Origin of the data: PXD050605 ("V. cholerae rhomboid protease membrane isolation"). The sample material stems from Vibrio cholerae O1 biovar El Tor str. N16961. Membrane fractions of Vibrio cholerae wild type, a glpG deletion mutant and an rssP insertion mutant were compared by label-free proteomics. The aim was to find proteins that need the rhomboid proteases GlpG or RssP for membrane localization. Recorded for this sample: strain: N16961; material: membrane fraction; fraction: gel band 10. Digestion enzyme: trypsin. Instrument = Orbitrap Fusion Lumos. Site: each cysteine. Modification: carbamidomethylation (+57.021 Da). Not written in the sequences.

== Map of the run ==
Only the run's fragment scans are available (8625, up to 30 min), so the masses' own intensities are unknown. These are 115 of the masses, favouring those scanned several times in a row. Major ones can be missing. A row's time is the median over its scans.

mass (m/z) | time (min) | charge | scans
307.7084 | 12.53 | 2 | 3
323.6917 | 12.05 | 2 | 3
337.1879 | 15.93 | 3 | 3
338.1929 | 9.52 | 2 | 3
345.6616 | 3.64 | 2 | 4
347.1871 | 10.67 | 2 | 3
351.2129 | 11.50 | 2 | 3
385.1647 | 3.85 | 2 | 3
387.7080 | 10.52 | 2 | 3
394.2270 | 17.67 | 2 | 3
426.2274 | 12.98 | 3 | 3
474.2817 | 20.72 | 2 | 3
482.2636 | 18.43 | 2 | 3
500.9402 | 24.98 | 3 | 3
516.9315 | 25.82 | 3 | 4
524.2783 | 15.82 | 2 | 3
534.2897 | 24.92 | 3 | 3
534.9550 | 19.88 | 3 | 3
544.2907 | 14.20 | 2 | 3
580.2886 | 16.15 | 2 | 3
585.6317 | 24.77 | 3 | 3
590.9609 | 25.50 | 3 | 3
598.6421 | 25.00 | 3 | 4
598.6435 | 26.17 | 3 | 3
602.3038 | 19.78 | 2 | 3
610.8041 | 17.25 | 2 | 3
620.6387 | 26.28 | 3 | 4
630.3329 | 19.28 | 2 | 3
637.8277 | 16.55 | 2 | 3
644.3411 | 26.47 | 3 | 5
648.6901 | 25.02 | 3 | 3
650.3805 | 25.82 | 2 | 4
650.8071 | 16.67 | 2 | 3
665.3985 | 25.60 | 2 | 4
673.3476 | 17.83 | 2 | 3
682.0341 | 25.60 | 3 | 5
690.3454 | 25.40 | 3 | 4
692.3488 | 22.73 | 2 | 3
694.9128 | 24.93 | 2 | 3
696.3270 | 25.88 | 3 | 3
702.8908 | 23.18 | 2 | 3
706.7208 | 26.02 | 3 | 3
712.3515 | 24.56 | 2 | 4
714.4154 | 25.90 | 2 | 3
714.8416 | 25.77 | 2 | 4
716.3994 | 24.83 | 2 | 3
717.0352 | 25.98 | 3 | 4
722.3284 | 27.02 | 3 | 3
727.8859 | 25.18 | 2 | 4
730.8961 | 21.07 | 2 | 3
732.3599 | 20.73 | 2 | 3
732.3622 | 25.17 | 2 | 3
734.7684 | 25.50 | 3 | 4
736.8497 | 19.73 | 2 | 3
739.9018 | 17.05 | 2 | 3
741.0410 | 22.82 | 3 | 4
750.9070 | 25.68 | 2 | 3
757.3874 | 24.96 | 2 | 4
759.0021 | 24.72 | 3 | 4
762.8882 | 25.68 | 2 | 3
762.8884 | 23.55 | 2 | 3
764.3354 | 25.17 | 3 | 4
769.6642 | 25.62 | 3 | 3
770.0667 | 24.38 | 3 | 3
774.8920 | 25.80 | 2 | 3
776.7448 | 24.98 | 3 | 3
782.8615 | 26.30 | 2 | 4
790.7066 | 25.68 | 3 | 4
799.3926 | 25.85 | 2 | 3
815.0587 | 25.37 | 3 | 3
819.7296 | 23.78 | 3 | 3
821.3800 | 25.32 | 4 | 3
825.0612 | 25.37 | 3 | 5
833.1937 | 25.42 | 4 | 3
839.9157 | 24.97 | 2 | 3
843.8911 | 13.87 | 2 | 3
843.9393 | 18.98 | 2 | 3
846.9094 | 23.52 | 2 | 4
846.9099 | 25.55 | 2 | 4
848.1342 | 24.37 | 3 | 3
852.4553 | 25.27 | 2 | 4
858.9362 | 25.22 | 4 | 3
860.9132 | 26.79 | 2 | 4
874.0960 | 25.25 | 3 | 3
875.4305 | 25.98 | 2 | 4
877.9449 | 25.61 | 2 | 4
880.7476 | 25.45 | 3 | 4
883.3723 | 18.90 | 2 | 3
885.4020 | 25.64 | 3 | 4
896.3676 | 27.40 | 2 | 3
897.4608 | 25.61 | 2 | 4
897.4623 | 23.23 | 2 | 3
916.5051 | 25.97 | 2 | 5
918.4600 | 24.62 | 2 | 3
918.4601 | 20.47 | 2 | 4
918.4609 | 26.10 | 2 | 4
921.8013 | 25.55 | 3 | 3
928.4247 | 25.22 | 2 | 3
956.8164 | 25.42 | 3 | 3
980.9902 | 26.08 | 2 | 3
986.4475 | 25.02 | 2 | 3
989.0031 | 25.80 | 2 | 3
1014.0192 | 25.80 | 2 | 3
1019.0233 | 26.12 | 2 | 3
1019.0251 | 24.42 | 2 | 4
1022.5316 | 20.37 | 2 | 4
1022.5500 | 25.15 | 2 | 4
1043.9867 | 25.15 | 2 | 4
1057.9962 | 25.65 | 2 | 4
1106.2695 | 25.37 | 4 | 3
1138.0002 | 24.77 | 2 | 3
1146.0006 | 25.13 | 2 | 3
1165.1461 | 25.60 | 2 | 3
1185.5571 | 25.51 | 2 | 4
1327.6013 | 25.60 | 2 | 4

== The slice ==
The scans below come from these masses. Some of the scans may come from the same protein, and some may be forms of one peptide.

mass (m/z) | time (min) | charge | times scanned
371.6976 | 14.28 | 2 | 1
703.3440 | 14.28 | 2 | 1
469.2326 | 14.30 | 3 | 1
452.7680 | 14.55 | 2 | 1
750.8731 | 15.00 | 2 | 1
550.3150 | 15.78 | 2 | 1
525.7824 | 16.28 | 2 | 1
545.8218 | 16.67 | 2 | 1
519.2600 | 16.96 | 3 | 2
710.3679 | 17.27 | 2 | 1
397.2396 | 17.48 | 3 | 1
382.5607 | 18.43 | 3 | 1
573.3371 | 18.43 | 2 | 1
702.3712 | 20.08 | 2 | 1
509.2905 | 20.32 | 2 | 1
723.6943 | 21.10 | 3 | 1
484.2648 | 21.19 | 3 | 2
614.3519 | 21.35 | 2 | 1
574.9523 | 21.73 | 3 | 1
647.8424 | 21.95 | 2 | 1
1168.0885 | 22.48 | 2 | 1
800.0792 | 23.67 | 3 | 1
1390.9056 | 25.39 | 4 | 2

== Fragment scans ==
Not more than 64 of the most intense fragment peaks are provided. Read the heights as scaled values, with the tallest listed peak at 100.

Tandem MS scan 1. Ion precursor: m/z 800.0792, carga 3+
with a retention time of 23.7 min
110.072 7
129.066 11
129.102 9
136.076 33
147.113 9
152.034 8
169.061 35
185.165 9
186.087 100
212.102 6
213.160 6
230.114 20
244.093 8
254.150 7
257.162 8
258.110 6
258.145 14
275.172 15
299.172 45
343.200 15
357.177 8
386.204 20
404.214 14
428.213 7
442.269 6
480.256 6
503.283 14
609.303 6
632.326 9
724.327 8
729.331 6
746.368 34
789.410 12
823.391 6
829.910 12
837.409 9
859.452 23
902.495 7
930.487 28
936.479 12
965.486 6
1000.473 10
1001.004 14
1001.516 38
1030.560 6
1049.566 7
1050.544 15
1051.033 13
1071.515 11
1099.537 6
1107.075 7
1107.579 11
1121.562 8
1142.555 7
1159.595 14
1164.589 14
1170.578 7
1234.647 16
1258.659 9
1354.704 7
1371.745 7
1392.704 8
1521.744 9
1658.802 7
Fragment annotation: 186.087 = b2, 299.172 = b3, 169.061 = b2-NH3, 746.368 = y6, 136.076 = Y immonium, 930.487 = y8, 859.452 = y7, 386.204 = y3-H2O, 1234.647 = b12, 1050.544 = y19²⁺, 275.172 = y2, 1164.589 = y10, 258.145 = y2-NH3, 503.283 = y4, 404.214 = y3, 1001.004 = y18²⁺, 829.910 = y14²⁺, 1107.579 = y20²⁺ iso1, 1521.744 = y13, 185.165 = LV-CO internal, 147.113 = y1, 129.102 = y1-H2O, 632.326 = y5, 244.093 = NE internal, 257.162 = y2-H2O, 1121.562 = b11, 1392.704 = y12, 357.177 = INE internal, 1658.802 = y14, 110.072 = H immonium, 428.213 = AINE internal, 1107.075 = y20²⁺, 213.160 = LV internal, 258.110 = EQ internal, 965.486 = y17²⁺
Leading candidate: GQLVASAIHEDLYAAINEVEQK
Certainty: 99%
Protein: Sigma-54 modulation protein, putative (VC_0706, Q9KU23)
Likely interfering peptide: TQLVEQIAANADISK (2+), giving 230.114 = b2, 343.200 = b3, 442.269 = b4, 789.410 = y8, 902.495 = y9, 1030.560 = y10, 1159.595 = y11, 1258.659 = y12, 1371.745 = y13

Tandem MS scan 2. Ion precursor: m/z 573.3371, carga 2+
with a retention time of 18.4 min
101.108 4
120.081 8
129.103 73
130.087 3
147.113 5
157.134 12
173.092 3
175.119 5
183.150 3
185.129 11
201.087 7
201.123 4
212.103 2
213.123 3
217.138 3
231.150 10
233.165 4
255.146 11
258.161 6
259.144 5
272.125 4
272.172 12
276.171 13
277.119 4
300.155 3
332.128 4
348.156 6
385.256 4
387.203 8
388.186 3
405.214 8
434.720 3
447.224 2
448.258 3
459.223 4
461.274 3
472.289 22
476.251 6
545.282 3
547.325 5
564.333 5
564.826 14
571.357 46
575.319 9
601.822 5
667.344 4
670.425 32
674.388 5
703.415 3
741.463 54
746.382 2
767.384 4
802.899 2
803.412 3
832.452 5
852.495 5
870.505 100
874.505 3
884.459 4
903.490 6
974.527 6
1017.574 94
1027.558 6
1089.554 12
Fragment annotation: 870.505 = y8, 1017.574 = y9, 741.463 = y7, 571.357 = y5, 670.425 = y6, 472.289 = y4, 564.826 = p-NH3²⁺, 276.171 = b2, 272.172 = y2, 255.146 = y2-NH3, 575.319 = b5, 405.214 = b3, 387.203 = b3-H2O, 120.081 = F immonium, 201.087 = EA internal, 476.251 = b4, 348.156 = FEA internal, 258.161 = b2-H2O, 852.495 = y8-H2O, 547.325 = a5, 259.144 = b2-NH3, 175.119 = y1, 564.333 = p-H2O²⁺, 674.388 = b6, 385.256 = y3, 101.108 = a1, 459.223 = b4-NH3, 201.123 = SI internal, 277.119 = FE internal, 388.186 = b3-NH3, 173.092 = EA-CO internal, 448.258 = a4, 300.155 = EAV internal, 874.505 = b8, 447.224 = FEAV internal
Leading candidate: KFEAVVSIPR
Certainty: 99%
Protein: Sigma-54 modulation protein, putative (VC_0706, Q9KU23)
Likely interfering peptide: LAAEMLDAAENKGSAVK (3+), giving 147.113 = y1, 185.129 = b2, 461.274 = y5, 703.415 = y7, 832.452 = y8, 903.490 = y9, 974.527 = y10, 1089.554 = y11

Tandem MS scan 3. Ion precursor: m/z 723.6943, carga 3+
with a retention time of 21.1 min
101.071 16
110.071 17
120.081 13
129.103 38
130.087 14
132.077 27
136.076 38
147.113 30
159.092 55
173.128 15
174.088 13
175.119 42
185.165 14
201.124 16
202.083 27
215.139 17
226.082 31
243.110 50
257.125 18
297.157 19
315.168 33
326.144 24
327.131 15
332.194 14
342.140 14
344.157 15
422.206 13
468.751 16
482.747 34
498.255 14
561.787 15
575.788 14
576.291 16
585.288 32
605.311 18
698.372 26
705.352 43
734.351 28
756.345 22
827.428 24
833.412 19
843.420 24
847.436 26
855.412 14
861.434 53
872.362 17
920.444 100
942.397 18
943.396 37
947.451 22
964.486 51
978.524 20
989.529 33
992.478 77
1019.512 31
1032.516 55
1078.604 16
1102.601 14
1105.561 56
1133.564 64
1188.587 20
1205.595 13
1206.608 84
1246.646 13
Fragment annotation: 920.444 = y9, 159.092 = W immonium, 964.486 = b8, 705.352 = y7, 175.119 = y1, 482.747 = b8²⁺, 315.168 = VSQ internal, 1019.512 = y10, 827.428 = b7, 947.451 = b8-NH3, 297.157 = VSQ-H2O internal, 833.412 = y8, 257.125 = QGA internal, 110.071 = H immonium, 201.124 = a2, 576.291 = b9²⁺ iso1, 101.071 = Q immonium, 344.157 = SQGA internal, 575.788 = b9²⁺, 1205.595 = y11
Leading candidate: LDLDRVN[+0.9840]HWVSQGASLSDR
Certainty: 75%
Protein: Small ribosomal subunit protein bS16 (rpsP, Q9KUG0), if the peptide is right

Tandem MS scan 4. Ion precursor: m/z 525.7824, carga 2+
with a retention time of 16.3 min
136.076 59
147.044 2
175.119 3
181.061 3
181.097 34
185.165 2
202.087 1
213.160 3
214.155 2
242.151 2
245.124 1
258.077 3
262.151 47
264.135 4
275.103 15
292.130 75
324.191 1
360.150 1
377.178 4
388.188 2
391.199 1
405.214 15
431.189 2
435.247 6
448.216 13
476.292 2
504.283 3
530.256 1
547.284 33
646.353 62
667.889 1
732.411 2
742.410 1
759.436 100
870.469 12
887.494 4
Fragment annotation: 759.436 = y7, 292.130 = b2, 646.353 = y6, 136.076 = Y immonium, 262.151 = y2, 547.284 = y5, 275.103 = b2-NH3, 405.214 = b3, 448.216 = y4, 870.469 = y8-NH3, 435.247 = y8-H2O²⁺, 377.178 = y3, 264.135 = a2, 887.494 = y8, 175.119 = y1, 213.160 = IV internal, 504.283 = b4, 185.165 = IV-CO internal, 214.155 = QI-CO internal, 388.188 = b3-NH3, 431.189 = y4-NH3, 242.151 = QI internal, 530.256 = y5-NH3, 245.124 = y2-NH3, 742.410 = y7-NH3, 360.150 = y3-NH3
Leading candidate: YQIVVADSR
Certainty: 99%
Protein: Small ribosomal subunit protein bS16 (rpsP, Q9KUG0)

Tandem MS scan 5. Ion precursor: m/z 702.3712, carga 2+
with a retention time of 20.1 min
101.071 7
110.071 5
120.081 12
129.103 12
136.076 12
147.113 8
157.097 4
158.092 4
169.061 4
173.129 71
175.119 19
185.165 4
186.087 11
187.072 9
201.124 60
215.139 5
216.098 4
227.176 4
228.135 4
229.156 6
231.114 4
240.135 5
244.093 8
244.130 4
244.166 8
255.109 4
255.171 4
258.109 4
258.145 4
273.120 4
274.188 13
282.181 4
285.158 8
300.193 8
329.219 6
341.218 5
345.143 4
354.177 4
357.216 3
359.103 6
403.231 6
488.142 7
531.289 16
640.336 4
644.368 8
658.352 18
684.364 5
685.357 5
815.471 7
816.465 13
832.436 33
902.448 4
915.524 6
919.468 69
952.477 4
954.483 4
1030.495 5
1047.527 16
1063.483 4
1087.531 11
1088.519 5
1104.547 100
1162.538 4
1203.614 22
Fragment annotation: 1104.547 = y10, 173.129 = a2, 919.468 = y8, 201.124 = b2, 832.436 = y7, 1203.614 = y11, 175.119 = y1, 1047.527 = y9, 531.289 = y4, 274.188 = y2, 129.103 = VG-CO internal, 186.087 = GQ internal, 1087.531 = y10-NH3, 644.368 = y5, 300.193 = b3, 285.158 = VGQ internal, 101.071 = Q immonium, 403.231 = y3, 329.219 = a4, 684.364 = y6-NH3, 1030.495 = y9-NH3, 902.448 = y8-NH3, 157.097 = VG internal, 273.120 = GQS internal, 158.092 = y1-NH3, 216.098 = QS internal, 258.109 = QE internal, 282.181 = b3-H2O, 255.109 = GQS-H2O internal, 357.216 = b4
Leading candidate: SLVGQSMGIQEVR
Certainty: 99%
Protein: Sigma-54 dependent transcriptional activator (VC_2137, Q9KQ66)

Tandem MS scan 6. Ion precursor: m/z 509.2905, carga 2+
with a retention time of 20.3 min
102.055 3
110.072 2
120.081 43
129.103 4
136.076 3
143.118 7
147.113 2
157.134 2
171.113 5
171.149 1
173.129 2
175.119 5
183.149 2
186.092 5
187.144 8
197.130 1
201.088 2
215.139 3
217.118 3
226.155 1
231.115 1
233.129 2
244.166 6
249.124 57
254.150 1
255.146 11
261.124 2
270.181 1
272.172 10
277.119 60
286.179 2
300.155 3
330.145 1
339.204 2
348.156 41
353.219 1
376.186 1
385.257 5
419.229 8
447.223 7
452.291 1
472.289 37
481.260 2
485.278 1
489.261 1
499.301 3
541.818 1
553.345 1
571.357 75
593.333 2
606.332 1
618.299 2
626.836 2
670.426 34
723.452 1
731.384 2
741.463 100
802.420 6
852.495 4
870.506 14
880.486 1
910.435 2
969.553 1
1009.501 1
Relative to scan 2, the neutral mass is about 128.09 Da lighter. Recurring here: scan 2's y1, y2, y3, y4, y5, y6, y7 and y8. Moved by the same mass: scan 2's b3 to 277.119 (b2 here), b4 to 348.156 (b3 here), b5 to 447.223 (b4 here).
Fragment annotation: 741.463 = y7, 571.357 = y5, 277.119 = b2, 249.124 = a2, 120.081 = F immonium, 348.156 = b3, 472.289 = y4, 670.426 = y6, 870.506 = y8, 255.146 = y2-NH3, 272.172 = y2, 419.229 = a4, 143.118 = AV-CO internal, 447.223 = b4, 385.257 = y3, 171.113 = AV internal, 175.119 = y1, 852.495 = y8-H2O, 102.055 = E immonium, 300.155 = EAV internal, 286.179 = y5²⁺, 201.088 = EA internal, 330.145 = b3-H2O, 270.181 = AVV internal, 553.345 = y5-H2O, 723.452 = y7-H2O
Leading candidate: FEAVVSIPR
Certainty: 99%
Protein: Sigma-54 modulation protein, putative (VC_0706, Q9KU23)

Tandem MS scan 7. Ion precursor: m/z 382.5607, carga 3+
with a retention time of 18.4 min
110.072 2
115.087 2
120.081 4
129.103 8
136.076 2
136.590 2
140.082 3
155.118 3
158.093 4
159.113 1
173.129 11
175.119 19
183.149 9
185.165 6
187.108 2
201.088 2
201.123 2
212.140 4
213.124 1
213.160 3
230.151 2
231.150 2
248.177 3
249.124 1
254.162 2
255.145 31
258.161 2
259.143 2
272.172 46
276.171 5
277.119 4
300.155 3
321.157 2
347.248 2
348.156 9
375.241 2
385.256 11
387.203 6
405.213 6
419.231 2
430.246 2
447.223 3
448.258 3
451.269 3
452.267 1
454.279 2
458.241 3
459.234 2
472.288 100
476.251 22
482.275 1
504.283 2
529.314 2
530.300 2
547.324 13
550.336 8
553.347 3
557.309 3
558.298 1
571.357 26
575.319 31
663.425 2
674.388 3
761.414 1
The same neutral mass as scan 2, in a different charge state and at about the same time. Shared peaks include scan 2's b4, b5, b6, y1, y2, y3, y4 and y5.
Fragment annotation: 472.288 = y4, 272.172 = y2, 575.319 = b5, 255.145 = y2-NH3, 571.357 = y5, 476.251 = b4, 175.119 = y1, 547.324 = a5, 385.256 = y3, 173.129 = SI-CO internal, 348.156 = FEA internal, 405.213 = b3, 387.203 = b3-H2O, 276.171 = b2, 277.119 = FE internal, 120.081 = F immonium, 158.093 = y1-NH3, 448.258 = a4, 553.347 = y5-H2O, 300.155 = EAV internal, 248.177 = a2, 557.309 = b5-H2O, 447.223 = FEAV internal, 674.388 = b6, 458.241 = b4-H2O, 201.123 = SI internal, 254.162 = y2-H2O, 187.108 = VS internal, 136.590 = y2²⁺, 258.161 = b2-H2O, 259.143 = b2-NH3, 454.279 = y4-H2O, 201.088 = EA internal, 761.414 = b7, 159.113 = VS-CO internal, 558.298 = b5-NH3, 249.124 = FE-CO internal
Leading candidate: KFEAVVSIPR
Certainty: 99%
Protein: Sigma-54 modulation protein, putative (VC_0706, Q9KU23)

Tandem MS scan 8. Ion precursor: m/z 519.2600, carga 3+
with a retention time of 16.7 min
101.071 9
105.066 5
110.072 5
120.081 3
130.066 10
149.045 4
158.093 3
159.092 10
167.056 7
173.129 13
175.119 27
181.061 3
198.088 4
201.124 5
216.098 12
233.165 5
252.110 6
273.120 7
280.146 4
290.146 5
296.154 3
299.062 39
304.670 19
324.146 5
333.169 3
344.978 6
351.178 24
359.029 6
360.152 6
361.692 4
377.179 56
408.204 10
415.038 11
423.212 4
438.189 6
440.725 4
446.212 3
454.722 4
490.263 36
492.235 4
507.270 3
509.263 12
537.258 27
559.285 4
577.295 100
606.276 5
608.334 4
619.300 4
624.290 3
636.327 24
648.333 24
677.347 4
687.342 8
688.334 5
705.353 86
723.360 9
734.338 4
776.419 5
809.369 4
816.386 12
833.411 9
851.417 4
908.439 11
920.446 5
Fragment annotation: 577.295 = y5, 705.353 = y7, 377.179 = y3, 490.263 = y4, 537.258 = b4, 175.119 = y1, 636.327 = b5, 351.178 = b3, 648.333 = y6, 173.129 = SL-CO internal, 216.098 = SQ internal, 509.263 = a4, 816.386 = y8-NH3, 908.439 = b8, 159.092 = W immonium, 408.204 = y8-H2O²⁺, 833.411 = y8, 723.360 = b6, 101.071 = Q immonium, 687.342 = y7-H2O, 273.120 = y2-NH3, 360.152 = y3-NH3, 438.189 = NHW internal, 252.110 = NH internal, 688.334 = y7-NH3, 324.146 = HW internal, 110.072 = H immonium, 201.124 = SL internal, 920.446 = y9, 290.146 = y2, 559.285 = y5-H2O, 198.088 = SQ-H2O internal, 280.146 = y5-H2O²⁺, 608.334 = a5, 851.417 = b7, 423.212 = HWV internal, 454.722 = b8²⁺, 619.300 = b5-NH3, 296.154 = HW-CO internal, 446.212 = b8-NH3²⁺, 158.093 = y1-NH3, 333.169 = b3-H2O
Leading candidate: VNHWVSQGASLSDR
Certainty: 99%
Protein: Small ribosomal subunit protein bS16 (rpsP, Q9KUG0)

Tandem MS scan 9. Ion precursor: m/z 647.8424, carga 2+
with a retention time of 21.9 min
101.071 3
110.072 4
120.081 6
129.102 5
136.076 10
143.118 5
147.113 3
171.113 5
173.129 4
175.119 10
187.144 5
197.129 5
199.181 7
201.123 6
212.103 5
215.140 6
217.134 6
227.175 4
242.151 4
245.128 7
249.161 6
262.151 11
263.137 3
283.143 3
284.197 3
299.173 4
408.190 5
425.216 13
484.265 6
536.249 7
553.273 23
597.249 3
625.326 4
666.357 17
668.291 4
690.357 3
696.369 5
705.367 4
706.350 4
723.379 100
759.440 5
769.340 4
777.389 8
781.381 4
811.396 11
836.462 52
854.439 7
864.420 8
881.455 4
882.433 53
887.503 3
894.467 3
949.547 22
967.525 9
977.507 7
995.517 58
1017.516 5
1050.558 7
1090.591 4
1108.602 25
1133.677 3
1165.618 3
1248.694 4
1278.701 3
Fragment annotation: 262.151 = y2, 175.119 = y1, 136.076 = Y immonium, 536.249 = b4, 245.128 = b2, 1050.558 = y9, 217.134 = a2, 120.081 = F immonium, 408.190 = b3, 759.440 = y7, 887.503 = y8, 101.071 = Q immonium
Leading candidate: PFYQIVVADSR
Certainty: 45%
Protein: Small ribosomal subunit protein bS16 (rpsP, Q9KUG0), if the peptide is right

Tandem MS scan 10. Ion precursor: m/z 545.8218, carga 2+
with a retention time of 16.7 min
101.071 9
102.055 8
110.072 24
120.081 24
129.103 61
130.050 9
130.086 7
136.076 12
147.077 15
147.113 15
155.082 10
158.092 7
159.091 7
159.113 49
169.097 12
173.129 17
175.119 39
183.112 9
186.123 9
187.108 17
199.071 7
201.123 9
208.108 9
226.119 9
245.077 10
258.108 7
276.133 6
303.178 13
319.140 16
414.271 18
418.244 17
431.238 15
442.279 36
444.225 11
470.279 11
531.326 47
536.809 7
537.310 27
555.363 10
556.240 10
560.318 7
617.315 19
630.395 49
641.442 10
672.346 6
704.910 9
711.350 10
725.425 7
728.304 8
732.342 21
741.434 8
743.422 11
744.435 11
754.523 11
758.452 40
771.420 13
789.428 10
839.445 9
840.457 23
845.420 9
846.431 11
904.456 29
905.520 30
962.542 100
Fragment annotation: 962.542 = y9, 630.395 = y6, 531.326 = y5, 758.452 = y7, 175.119 = y1, 905.520 = y8, 537.310 = p-NH3²⁺, 120.081 = F immonium, 418.244 = y4, 169.097 = b2-NH3, 444.225 = b4-NH3, 744.435 = b7, 186.123 = b2, 101.071 = Q immonium, 741.434 = y7-NH3, 158.092 = y1-NH3, 560.318 = b5, 276.133 = FQ internal
Leading candidate: KGFQVLATAR
Certainty: 99%
Protein: Sigma-54 dependent transcriptional activator (VC_2137, Q9KQ66)
Likely interfering peptide: SVDSM[+15.9949]IPIGR (2+), giving 187.108 = b2, 442.279 = y4, 555.363 = y5, 789.428 = y7, 904.456 = y8

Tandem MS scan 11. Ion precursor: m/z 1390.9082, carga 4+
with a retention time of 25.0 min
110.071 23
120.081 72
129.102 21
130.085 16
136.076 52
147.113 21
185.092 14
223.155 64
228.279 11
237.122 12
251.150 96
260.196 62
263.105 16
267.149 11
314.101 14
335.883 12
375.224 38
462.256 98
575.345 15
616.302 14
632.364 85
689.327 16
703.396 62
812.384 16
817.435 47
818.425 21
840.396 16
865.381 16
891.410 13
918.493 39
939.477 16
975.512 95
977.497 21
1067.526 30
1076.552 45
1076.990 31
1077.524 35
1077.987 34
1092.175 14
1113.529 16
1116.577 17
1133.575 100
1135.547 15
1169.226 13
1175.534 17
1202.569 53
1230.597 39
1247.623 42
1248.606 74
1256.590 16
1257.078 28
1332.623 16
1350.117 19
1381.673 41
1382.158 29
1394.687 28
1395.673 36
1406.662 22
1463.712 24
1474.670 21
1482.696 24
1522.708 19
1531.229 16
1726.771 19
Fragment annotation: none made
Leading candidate: unassigned

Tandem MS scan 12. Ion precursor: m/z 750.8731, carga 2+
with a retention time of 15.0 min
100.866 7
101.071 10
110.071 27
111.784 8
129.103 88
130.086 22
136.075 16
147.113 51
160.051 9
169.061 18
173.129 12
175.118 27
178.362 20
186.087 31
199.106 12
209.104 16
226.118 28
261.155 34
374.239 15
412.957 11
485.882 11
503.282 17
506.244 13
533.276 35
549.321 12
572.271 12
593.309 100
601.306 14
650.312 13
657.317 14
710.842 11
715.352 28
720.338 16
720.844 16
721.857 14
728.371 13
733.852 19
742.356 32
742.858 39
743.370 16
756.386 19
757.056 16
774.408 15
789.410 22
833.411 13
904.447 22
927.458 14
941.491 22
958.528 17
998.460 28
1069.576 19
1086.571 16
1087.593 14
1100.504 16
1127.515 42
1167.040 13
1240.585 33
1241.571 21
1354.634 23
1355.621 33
Fragment annotation: 129.103 = y1-H2O, 147.113 = y1, 1127.515 = b10, 742.858 = p-NH3²⁺ iso1, 261.155 = y2, 1240.585 = b11, 742.356 = p-NH3²⁺, 186.087 = b2, 998.460 = b9, 715.352 = y12²⁺, 1354.634 = b12, 130.086 = y1-NH3, 941.491 = y8-NH3, 1069.576 = y9-NH3, 169.061 = b2-NH3, 958.528 = y8, 503.282 = y4, 774.408 = y6, 374.239 = y3, 601.306 = y10²⁺, 101.071 = Q immonium
Leading candidate: ANNDQALRDELNK
Certainty: 99%
Protein: C-type cytochrome biogenesis protein CcmI (ccmI, A0A7Z7YGN3)

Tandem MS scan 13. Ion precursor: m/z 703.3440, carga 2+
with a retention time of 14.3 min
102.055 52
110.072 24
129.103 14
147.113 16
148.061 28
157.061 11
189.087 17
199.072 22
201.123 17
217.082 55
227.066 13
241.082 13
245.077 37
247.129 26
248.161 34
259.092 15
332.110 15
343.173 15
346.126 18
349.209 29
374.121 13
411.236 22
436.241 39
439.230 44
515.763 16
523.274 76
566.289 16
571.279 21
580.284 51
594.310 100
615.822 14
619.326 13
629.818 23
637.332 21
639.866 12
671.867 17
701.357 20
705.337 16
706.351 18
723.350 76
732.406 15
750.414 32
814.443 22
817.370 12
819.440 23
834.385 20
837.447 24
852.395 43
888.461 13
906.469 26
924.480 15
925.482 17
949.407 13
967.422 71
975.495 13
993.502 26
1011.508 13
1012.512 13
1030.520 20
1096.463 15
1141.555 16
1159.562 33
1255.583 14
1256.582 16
Fragment annotation: 102.055 = E immonium, 580.284 = b10²⁺, 1159.562 = b10, 148.061 = y1, 247.129 = y2, 629.818 = b11²⁺, 814.443 = b7, 571.279 = b10-H2O²⁺, 1030.520 = b9, 701.357 = b6, 346.126 = SEE internal, 515.763 = b9²⁺, 1141.555 = b10-H2O, 705.337 = y6, 343.173 = b3, 1012.512 = b9-H2O
Leading candidate: RADKTELSEEVE
Certainty: 99%
Protein: Sigma-54 modulation protein, putative (VC_0706, Q9KU23)
Likely interfering peptide: LSTHPTLSSSEDEEASSTTK (3+), giving 147.113 = y1, 201.123 = b2, 248.161 = y2, 349.209 = y3, 436.241 = y4, 439.230 = b4, 523.274 = y5, 594.310 = y6, 637.332 = b6, 723.350 = y7, 750.414 = b7, 837.447 = b8, 852.395 = y8, 924.480 = b9, 967.422 = y9, 1011.508 = b10, 1096.463 = y10, 1255.583 = b12

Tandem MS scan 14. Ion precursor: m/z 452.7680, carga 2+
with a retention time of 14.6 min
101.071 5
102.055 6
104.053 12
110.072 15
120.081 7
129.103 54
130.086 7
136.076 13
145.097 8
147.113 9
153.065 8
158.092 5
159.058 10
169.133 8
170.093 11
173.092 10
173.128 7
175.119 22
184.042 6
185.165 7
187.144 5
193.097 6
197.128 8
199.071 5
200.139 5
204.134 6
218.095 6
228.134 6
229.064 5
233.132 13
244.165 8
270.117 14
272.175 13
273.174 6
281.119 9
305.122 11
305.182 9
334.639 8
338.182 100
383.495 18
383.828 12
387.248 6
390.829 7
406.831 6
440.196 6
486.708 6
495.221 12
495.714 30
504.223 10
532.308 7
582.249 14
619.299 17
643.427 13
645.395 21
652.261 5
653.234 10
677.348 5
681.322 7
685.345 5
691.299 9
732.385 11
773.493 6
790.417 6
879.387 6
Fragment annotation: 129.103 = y1-H2O, 645.395 = y6, 104.053 = M immonium, 147.113 = y1, 305.182 = y3, 130.086 = y1-NH3, 532.308 = y5, 773.493 = y7, 387.248 = y7²⁺, 204.134 = y2
Leading candidate: MKINITGK
Certainty: 90%
Protein: Sigma-54 modulation protein, putative (VC_0706, Q9KU23)

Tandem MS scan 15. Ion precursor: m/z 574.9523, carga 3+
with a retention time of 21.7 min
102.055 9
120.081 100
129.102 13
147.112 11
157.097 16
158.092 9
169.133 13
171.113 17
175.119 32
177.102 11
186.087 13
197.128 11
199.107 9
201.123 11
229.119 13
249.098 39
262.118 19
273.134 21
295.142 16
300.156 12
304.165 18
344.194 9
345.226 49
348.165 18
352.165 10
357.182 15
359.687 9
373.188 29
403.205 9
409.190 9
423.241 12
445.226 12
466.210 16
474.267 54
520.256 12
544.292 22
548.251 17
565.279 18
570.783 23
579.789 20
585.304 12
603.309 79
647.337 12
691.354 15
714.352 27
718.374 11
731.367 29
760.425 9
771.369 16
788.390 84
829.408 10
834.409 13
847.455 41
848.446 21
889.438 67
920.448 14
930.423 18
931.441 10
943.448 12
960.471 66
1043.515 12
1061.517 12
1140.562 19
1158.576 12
Fragment annotation: 120.081 = F immonium, 788.390 = y7, 603.309 = y5, 889.438 = y8, 960.471 = y9, 474.267 = y4, 345.226 = y3, 175.119 = y1, 731.367 = y6, 714.352 = y6-NH3, 570.783 = y11-H2O²⁺, 579.789 = y11²⁺, 262.118 = FN internal, 1140.562 = y11-H2O, 565.279 = b5, 304.165 = b3, 548.251 = b5-NH3, 171.113 = GL internal, 466.210 = GFFN internal, 295.142 = FF internal, 771.369 = y7-NH3, 157.097 = b2, 357.182 = y6-H2O²⁺, 186.087 = GQ internal, 129.102 = a2, 834.409 = b8, 1061.517 = y10, 585.304 = y5-H2O, 300.156 = EGL internal, 1043.515 = y10-H2O, 1158.576 = y11, 943.448 = y9-NH3, 445.226 = y8²⁺, 352.165 = GFF internal, 199.107 = PT internal, 102.055 = E immonium, 409.190 = FFN internal, 158.092 = y1-NH3
Leading candidate: VGFFNPTATGQEEGLR
Certainty: 99%
Protein: Small ribosomal subunit protein bS16 (rpsP, Q9KUG0)

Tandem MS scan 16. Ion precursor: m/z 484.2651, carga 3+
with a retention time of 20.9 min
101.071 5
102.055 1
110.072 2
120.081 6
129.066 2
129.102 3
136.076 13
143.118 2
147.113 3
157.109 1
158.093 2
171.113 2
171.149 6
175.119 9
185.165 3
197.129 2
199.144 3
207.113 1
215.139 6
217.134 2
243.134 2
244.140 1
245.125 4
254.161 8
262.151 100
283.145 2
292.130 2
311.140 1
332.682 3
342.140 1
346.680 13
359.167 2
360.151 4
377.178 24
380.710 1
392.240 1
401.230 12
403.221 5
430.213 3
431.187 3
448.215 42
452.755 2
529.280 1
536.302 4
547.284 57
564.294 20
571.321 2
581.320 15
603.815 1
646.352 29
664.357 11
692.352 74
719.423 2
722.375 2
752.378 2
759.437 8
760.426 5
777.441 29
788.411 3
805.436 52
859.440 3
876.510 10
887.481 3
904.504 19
Relative to scan 4, the neutral mass is about 400.22 Da heavier. The peaks in common include scan 4's y1, y2, y3, y4, y5, y6 and y7. Moved by the same mass: that scan's b2 to 692.352 (b5 here), b3 to 805.436 (b6 here), b4 to 904.504 (b7 here).
Fragment annotation: 262.151 = y2, 692.352 = b5, 547.284 = y5, 805.436 = b6, 448.215 = y4, 777.441 = a6, 646.352 = y6, 377.178 = y3, 564.294 = b4, 904.504 = b7, 136.076 = Y immonium, 346.680 = b5²⁺, 401.230 = b3, 664.357 = a5, 876.510 = a7, 175.119 = y1, 254.161 = b2, 759.437 = y7, 120.081 = F immonium, 171.149 = VV-CO internal, 101.071 = Q immonium, 403.221 = b6²⁺, 245.125 = y2-NH3, 536.302 = a4, 360.151 = y3-NH3, 431.187 = y4-NH3, 199.144 = VV internal, 788.411 = b6-NH3, 452.755 = b7²⁺, 143.118 = VA-CO internal, 292.130 = YQ internal, 283.145 = FY-CO internal, 158.093 = y1-NH3, 171.113 = VA internal, 359.167 = y3-H2O, 244.140 = y2-H2O, 311.140 = FY internal, 157.109 = y1-H2O
Leading candidate: RPFYQIVVADSR
Certainty: 99%
Protein: Small ribosomal subunit protein bS16 (rpsP, Q9KUG0)

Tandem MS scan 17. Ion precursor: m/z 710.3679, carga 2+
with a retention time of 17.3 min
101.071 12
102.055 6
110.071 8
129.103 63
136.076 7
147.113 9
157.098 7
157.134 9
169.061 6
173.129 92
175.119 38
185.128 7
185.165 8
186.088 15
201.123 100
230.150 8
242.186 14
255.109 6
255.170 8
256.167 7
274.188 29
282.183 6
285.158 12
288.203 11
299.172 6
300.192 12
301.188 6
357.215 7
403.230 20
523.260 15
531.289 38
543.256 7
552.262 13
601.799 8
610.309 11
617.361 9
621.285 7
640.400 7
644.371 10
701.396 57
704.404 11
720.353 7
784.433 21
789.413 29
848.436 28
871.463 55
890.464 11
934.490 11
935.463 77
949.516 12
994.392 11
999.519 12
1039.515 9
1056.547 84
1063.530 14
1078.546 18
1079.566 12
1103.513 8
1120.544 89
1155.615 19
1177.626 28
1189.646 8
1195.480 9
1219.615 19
Compared with scan 5, the neutral mass is about 15.99 Da heavier. Shared peaks include scan 5's b2, b3, b4, y1, y2, y3, y4 and y5. Shifted by that mass: scan 5's y7 to 848.436, y8 to 935.463, y9 to 1063.530, y10 to 1120.544, y11 to 1219.615.
Fragment annotation: 201.123 = b2, 173.129 = a2, 1120.544 = y10, 1056.547 = y10-CH4SO, 935.463 = y8, 129.103 = VG-CO internal, 701.396 = y6, 871.463 = y8-CH4SO, 175.119 = y1, 531.289 = y4, 274.188 = y2, 848.436 = y7, 784.433 = y7-CH4SO, 403.230 = y3, 1219.615 = y11, 1155.615 = y11-CH4SO, 523.260 = y9-H2O²⁺, 186.088 = GQ internal, 1063.530 = y9, 552.262 = y10-NH3²⁺, 101.071 = Q immonium, 300.192 = b3, 999.519 = y9-CH4SO, 285.158 = VGQ internal, 610.309 = y11²⁺, 644.371 = y5, 601.799 = y11-NH3²⁺, 1103.513 = y10-NH3, 357.215 = b4, 157.098 = VG internal, 282.183 = b3-H2O, 102.055 = E immonium, 299.172 = GIQ internal
Leading candidate: SLVGQSM[+15.9949]GIQEVR
Certainty: 99%
Protein: Sigma-54 dependent transcriptional activator (VC_2137, Q9KQ66)

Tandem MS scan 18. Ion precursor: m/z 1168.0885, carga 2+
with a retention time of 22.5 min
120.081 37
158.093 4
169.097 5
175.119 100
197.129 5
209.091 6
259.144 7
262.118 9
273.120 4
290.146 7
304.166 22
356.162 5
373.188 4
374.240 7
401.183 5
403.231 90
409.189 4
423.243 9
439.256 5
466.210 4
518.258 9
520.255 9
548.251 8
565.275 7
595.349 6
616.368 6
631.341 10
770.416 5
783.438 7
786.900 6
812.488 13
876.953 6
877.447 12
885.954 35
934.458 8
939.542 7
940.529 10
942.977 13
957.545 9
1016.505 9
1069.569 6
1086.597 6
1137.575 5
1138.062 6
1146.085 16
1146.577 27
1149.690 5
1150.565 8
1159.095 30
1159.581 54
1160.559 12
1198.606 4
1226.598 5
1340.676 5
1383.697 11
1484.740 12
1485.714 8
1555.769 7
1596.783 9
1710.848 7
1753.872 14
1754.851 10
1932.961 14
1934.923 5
Compared with scan 15, the neutral mass is about 612.33 Da heavier. The peaks in common include that scan's b3, b5 and y1. Shifted by that mass, divided by the ion's charge: that scan's y3 to 957.545 (y8 here), y4 to 1086.597 (y9 here), y11²⁺ to 885.954 (y16²⁺ here).
Fragment annotation: 175.119 = y1, 403.231 = y3, 1159.581 = p-NH3²⁺, 120.081 = F immonium, 885.954 = y16²⁺, 1159.095 = p-H2O²⁺, 304.166 = b3, 1932.961 = b18, 1753.872 = y16-NH3, 942.977 = y17²⁺, 877.447 = y16-NH3²⁺, 1484.740 = y13-NH3, 1383.697 = y12-NH3, 631.341 = y5, 940.529 = y8-NH3, 262.118 = FN internal, 1016.505 = y18²⁺, 957.545 = y8, 518.258 = y4, 934.458 = y17-NH3²⁺, 548.251 = b5-NH3, 565.275 = b5, 939.542 = y8-H2O, 1555.769 = y14-NH3, 290.146 = y2, 1069.569 = y9-NH3, 876.953 = y16-H2O²⁺, 786.900 = y14²⁺, 1086.597 = y9, 770.416 = y6-NH3, 158.093 = y1-NH3, 409.189 = FFN internal, 273.120 = y2-NH3, 466.210 = GFFN internal, 1198.606 = y10-NH3
Leading candidate: VGFFNPTATGQEEGLRLDLDR
Certainty: 99%
Protein: Small ribosomal subunit protein bS16 (rpsP, Q9KUG0)

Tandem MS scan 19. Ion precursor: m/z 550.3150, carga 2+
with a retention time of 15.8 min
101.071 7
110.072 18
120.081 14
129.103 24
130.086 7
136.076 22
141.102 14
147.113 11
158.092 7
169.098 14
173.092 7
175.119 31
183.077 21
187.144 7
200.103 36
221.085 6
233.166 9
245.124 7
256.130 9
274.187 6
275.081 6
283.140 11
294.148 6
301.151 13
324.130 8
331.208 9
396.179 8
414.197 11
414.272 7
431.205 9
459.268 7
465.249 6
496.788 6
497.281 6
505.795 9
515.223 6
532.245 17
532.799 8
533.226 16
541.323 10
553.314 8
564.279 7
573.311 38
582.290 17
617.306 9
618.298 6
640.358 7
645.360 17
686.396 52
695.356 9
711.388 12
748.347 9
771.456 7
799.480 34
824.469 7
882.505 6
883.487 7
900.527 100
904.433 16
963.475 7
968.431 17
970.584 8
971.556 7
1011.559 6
Fragment annotation: 900.527 = y8, 686.396 = y6, 573.311 = y5, 200.103 = b2, 799.480 = y7, 175.119 = y1, 183.077 = b2-NH3, 301.151 = b3, 283.140 = b3-H2O, 505.795 = y9-H2O²⁺, 331.208 = y3, 459.268 = y4, 101.071 = Q immonium, 158.092 = y1-NH3, 1011.559 = y9-NH3, 274.187 = y2
Leading candidate: AQTLLNQGVR
Certainty: 99%
Protein: HPt domain-containing protein (VC_2038, Q9KQG0)

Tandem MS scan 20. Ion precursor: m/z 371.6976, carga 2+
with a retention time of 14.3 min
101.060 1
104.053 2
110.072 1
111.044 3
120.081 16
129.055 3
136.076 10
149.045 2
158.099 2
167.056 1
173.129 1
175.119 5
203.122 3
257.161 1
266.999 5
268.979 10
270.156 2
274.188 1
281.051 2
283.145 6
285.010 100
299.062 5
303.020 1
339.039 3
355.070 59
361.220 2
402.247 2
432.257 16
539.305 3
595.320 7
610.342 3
Fragment annotation: none made
Leading candidate: no reliable match

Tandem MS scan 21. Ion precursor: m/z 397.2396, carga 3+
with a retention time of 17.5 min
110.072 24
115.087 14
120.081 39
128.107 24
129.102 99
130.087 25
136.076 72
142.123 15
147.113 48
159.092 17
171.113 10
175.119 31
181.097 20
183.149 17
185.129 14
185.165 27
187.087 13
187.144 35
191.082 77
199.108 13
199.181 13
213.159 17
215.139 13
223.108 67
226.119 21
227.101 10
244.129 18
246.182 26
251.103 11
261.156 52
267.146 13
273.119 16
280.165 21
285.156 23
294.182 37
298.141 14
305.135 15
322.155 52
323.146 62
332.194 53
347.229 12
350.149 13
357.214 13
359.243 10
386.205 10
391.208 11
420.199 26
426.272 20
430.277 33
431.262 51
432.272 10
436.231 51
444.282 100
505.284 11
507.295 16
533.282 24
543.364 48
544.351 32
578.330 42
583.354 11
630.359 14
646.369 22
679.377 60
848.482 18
Fragment annotation: 129.102 = y1-H2O, 323.146 = b3, 332.194 = y3, 261.156 = y2, 436.231 = b4, 431.262 = y4, 147.113 = y1, 544.351 = y5, 130.087 = y1-NH3, 110.072 = H immonium, 533.282 = b5, 285.156 = VAN internal, 646.369 = b6, 244.129 = y2-NH3, 305.135 = b3-H2O, 267.146 = b5²⁺
Leading candidate: ANHIPLLVANK
Certainty: 99%
Protein: Sigma-54 dependent transcriptional activator (VC_2137, Q9KQ66)

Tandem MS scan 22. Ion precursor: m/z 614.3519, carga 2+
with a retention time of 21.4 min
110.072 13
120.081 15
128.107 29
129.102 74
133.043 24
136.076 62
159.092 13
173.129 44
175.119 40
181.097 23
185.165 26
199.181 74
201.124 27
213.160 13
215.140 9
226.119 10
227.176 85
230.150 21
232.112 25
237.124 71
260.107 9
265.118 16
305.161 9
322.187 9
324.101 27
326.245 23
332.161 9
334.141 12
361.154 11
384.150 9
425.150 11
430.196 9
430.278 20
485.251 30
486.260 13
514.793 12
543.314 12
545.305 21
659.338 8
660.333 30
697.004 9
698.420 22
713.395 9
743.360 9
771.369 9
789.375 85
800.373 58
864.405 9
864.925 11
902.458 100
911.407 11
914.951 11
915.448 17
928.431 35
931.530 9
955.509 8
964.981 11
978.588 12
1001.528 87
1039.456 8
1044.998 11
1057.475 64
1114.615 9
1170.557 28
Fragment annotation: 902.458 = y8, 1001.528 = y9, 227.176 = b2, 789.375 = y7, 199.181 = a2, 175.119 = y1, 660.333 = y6, 326.245 = b3, 545.305 = y5, 430.278 = y4, 1114.615 = y10, 771.369 = y7-H2O
Leading candidate: LLVIEDDAAIR
Certainty: 99%
Protein: Sigma-54 dependent transcriptional activator (VC_2137, Q9KQ66)
Likely interfering peptide: VTYCVTKDGEKIEQWEYFR (4+), giving 201.124 = b2, 322.187 = y2, 485.251 = y3, 800.373 = y5, 928.431 = y6, 1057.475 = y7, 1170.557 = y8

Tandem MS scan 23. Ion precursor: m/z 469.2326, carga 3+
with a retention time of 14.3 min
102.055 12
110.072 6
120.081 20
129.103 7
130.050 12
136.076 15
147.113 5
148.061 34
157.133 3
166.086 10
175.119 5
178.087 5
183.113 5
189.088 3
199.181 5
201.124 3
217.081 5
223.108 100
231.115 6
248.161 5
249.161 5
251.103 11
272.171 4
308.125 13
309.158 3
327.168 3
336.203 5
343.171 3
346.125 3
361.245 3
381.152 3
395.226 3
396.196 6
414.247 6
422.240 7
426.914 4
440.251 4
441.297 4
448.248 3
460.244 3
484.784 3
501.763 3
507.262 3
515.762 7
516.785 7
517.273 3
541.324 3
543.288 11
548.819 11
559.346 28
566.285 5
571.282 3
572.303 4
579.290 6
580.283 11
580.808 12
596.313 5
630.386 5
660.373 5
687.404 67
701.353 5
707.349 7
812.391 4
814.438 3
Same neutral mass as scan 13, at another charge and at about the same time. The peaks in common include scan 13's b3, b6, b7, b9²⁺, b10²⁺ and y1.
Fragment annotation: 148.061 = y1, 102.055 = E immonium, 130.050 = y1-H2O, 580.283 = b10²⁺, 515.762 = b9²⁺, 701.353 = b6, 343.171 = b3, 814.438 = b7, 571.282 = b10-H2O²⁺
Leading candidate: RADKTELSEEVE
Certainty: 90%
Protein: Sigma-54 modulation protein, putative (VC_0706, Q9KU23)
Likely interfering peptide: SYGAPTITK (2+), giving 147.113 = y1, 248.161 = y2, 251.103 = b2, 308.125 = b3, 361.245 = y3, 559.346 = y5, 630.386 = y6, 687.404 = y7

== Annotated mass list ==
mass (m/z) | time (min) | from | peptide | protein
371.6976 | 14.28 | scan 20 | not assigned | -
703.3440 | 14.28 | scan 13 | RADKTELSEEVE | Sigma-54 modulation protein, putative (Q9KU23)
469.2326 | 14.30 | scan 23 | RADKTELSEEVE | Sigma-54 modulation protein, putative (Q9KU23)
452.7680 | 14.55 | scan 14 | MKINITGK | Sigma-54 modulation protein, putative (Q9KU23)
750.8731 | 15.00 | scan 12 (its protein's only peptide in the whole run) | ANNDQALRDELNK | ccmI (rests on one peptide)
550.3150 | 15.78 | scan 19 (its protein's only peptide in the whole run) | AQTLLNQGVR | HPt domain-containing protein (Q9KQG0) (rests on one peptide)
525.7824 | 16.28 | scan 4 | YQIVVADSR | rpsP
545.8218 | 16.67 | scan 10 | KGFQVLATAR | Sigma-54 dependent transcriptional activator (Q9KQ66)
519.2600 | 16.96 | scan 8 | VNHWVSQGASLSDR | rpsP
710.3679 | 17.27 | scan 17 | SLVGQSM[+15.9949]GIQEVR | Sigma-54 dependent transcriptional activator (Q9KQ66)
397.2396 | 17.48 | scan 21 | ANHIPLLVANK | Sigma-54 dependent transcriptional activator (Q9KQ66)
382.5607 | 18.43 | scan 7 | KFEAVVSIPR | Sigma-54 modulation protein, putative (Q9KU23)
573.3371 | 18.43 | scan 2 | KFEAVVSIPR | Sigma-54 modulation protein, putative (Q9KU23)
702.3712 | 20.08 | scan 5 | SLVGQSMGIQEVR | Sigma-54 dependent transcriptional activator (Q9KQ66)
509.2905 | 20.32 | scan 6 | FEAVVSIPR | Sigma-54 modulation protein, putative (Q9KU23)
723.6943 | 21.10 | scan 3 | LDLDRVN[+0.9840]HWVSQGASLSDR (uncertain) | rpsP, if the peptide is right
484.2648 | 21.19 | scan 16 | RPFYQIVVADSR | rpsP
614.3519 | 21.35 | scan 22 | LLVIEDDAAIR | Sigma-54 dependent transcriptional activator (Q9KQ66)
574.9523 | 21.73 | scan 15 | VGFFNPTATGQEEGLR | rpsP
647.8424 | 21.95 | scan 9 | PFYQIVVADSR (only a guess) | rpsP, if the peptide is right
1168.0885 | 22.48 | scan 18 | VGFFNPTATGQEEGLRLDLDR | rpsP
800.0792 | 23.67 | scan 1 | GQLVASAIHEDLYAAINEVEQK | Sigma-54 modulation protein, putative (Q9KU23)
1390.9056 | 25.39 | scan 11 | not assigned | -

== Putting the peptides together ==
- Scans 1, 2, 6, 7, 13, 14 and 23: 5 peptides of Sigma-54 modulation protein, putative (VC_0706, Q9KU23). These scans cover residues 1-8, 50-81 and 97-108 of its 108 residues.
- Scans 4, 8, 15, 16 and 18: 5 peptides of Small ribosomal subunit protein bS16 (rpsP, Q9KUG0). These scans cover residues 14-25 and 36-70 of its 82 residues. Scans 3 and 9 may belong here too.
- Scans 5, 10, 17, 21 and 22: 4 peptides of Sigma-54 dependent transcriptional activator (VC_2137, Q9KQ66). These scans cover residues 7-17, 72-82, 120-129 and 136-148 of its 488 residues.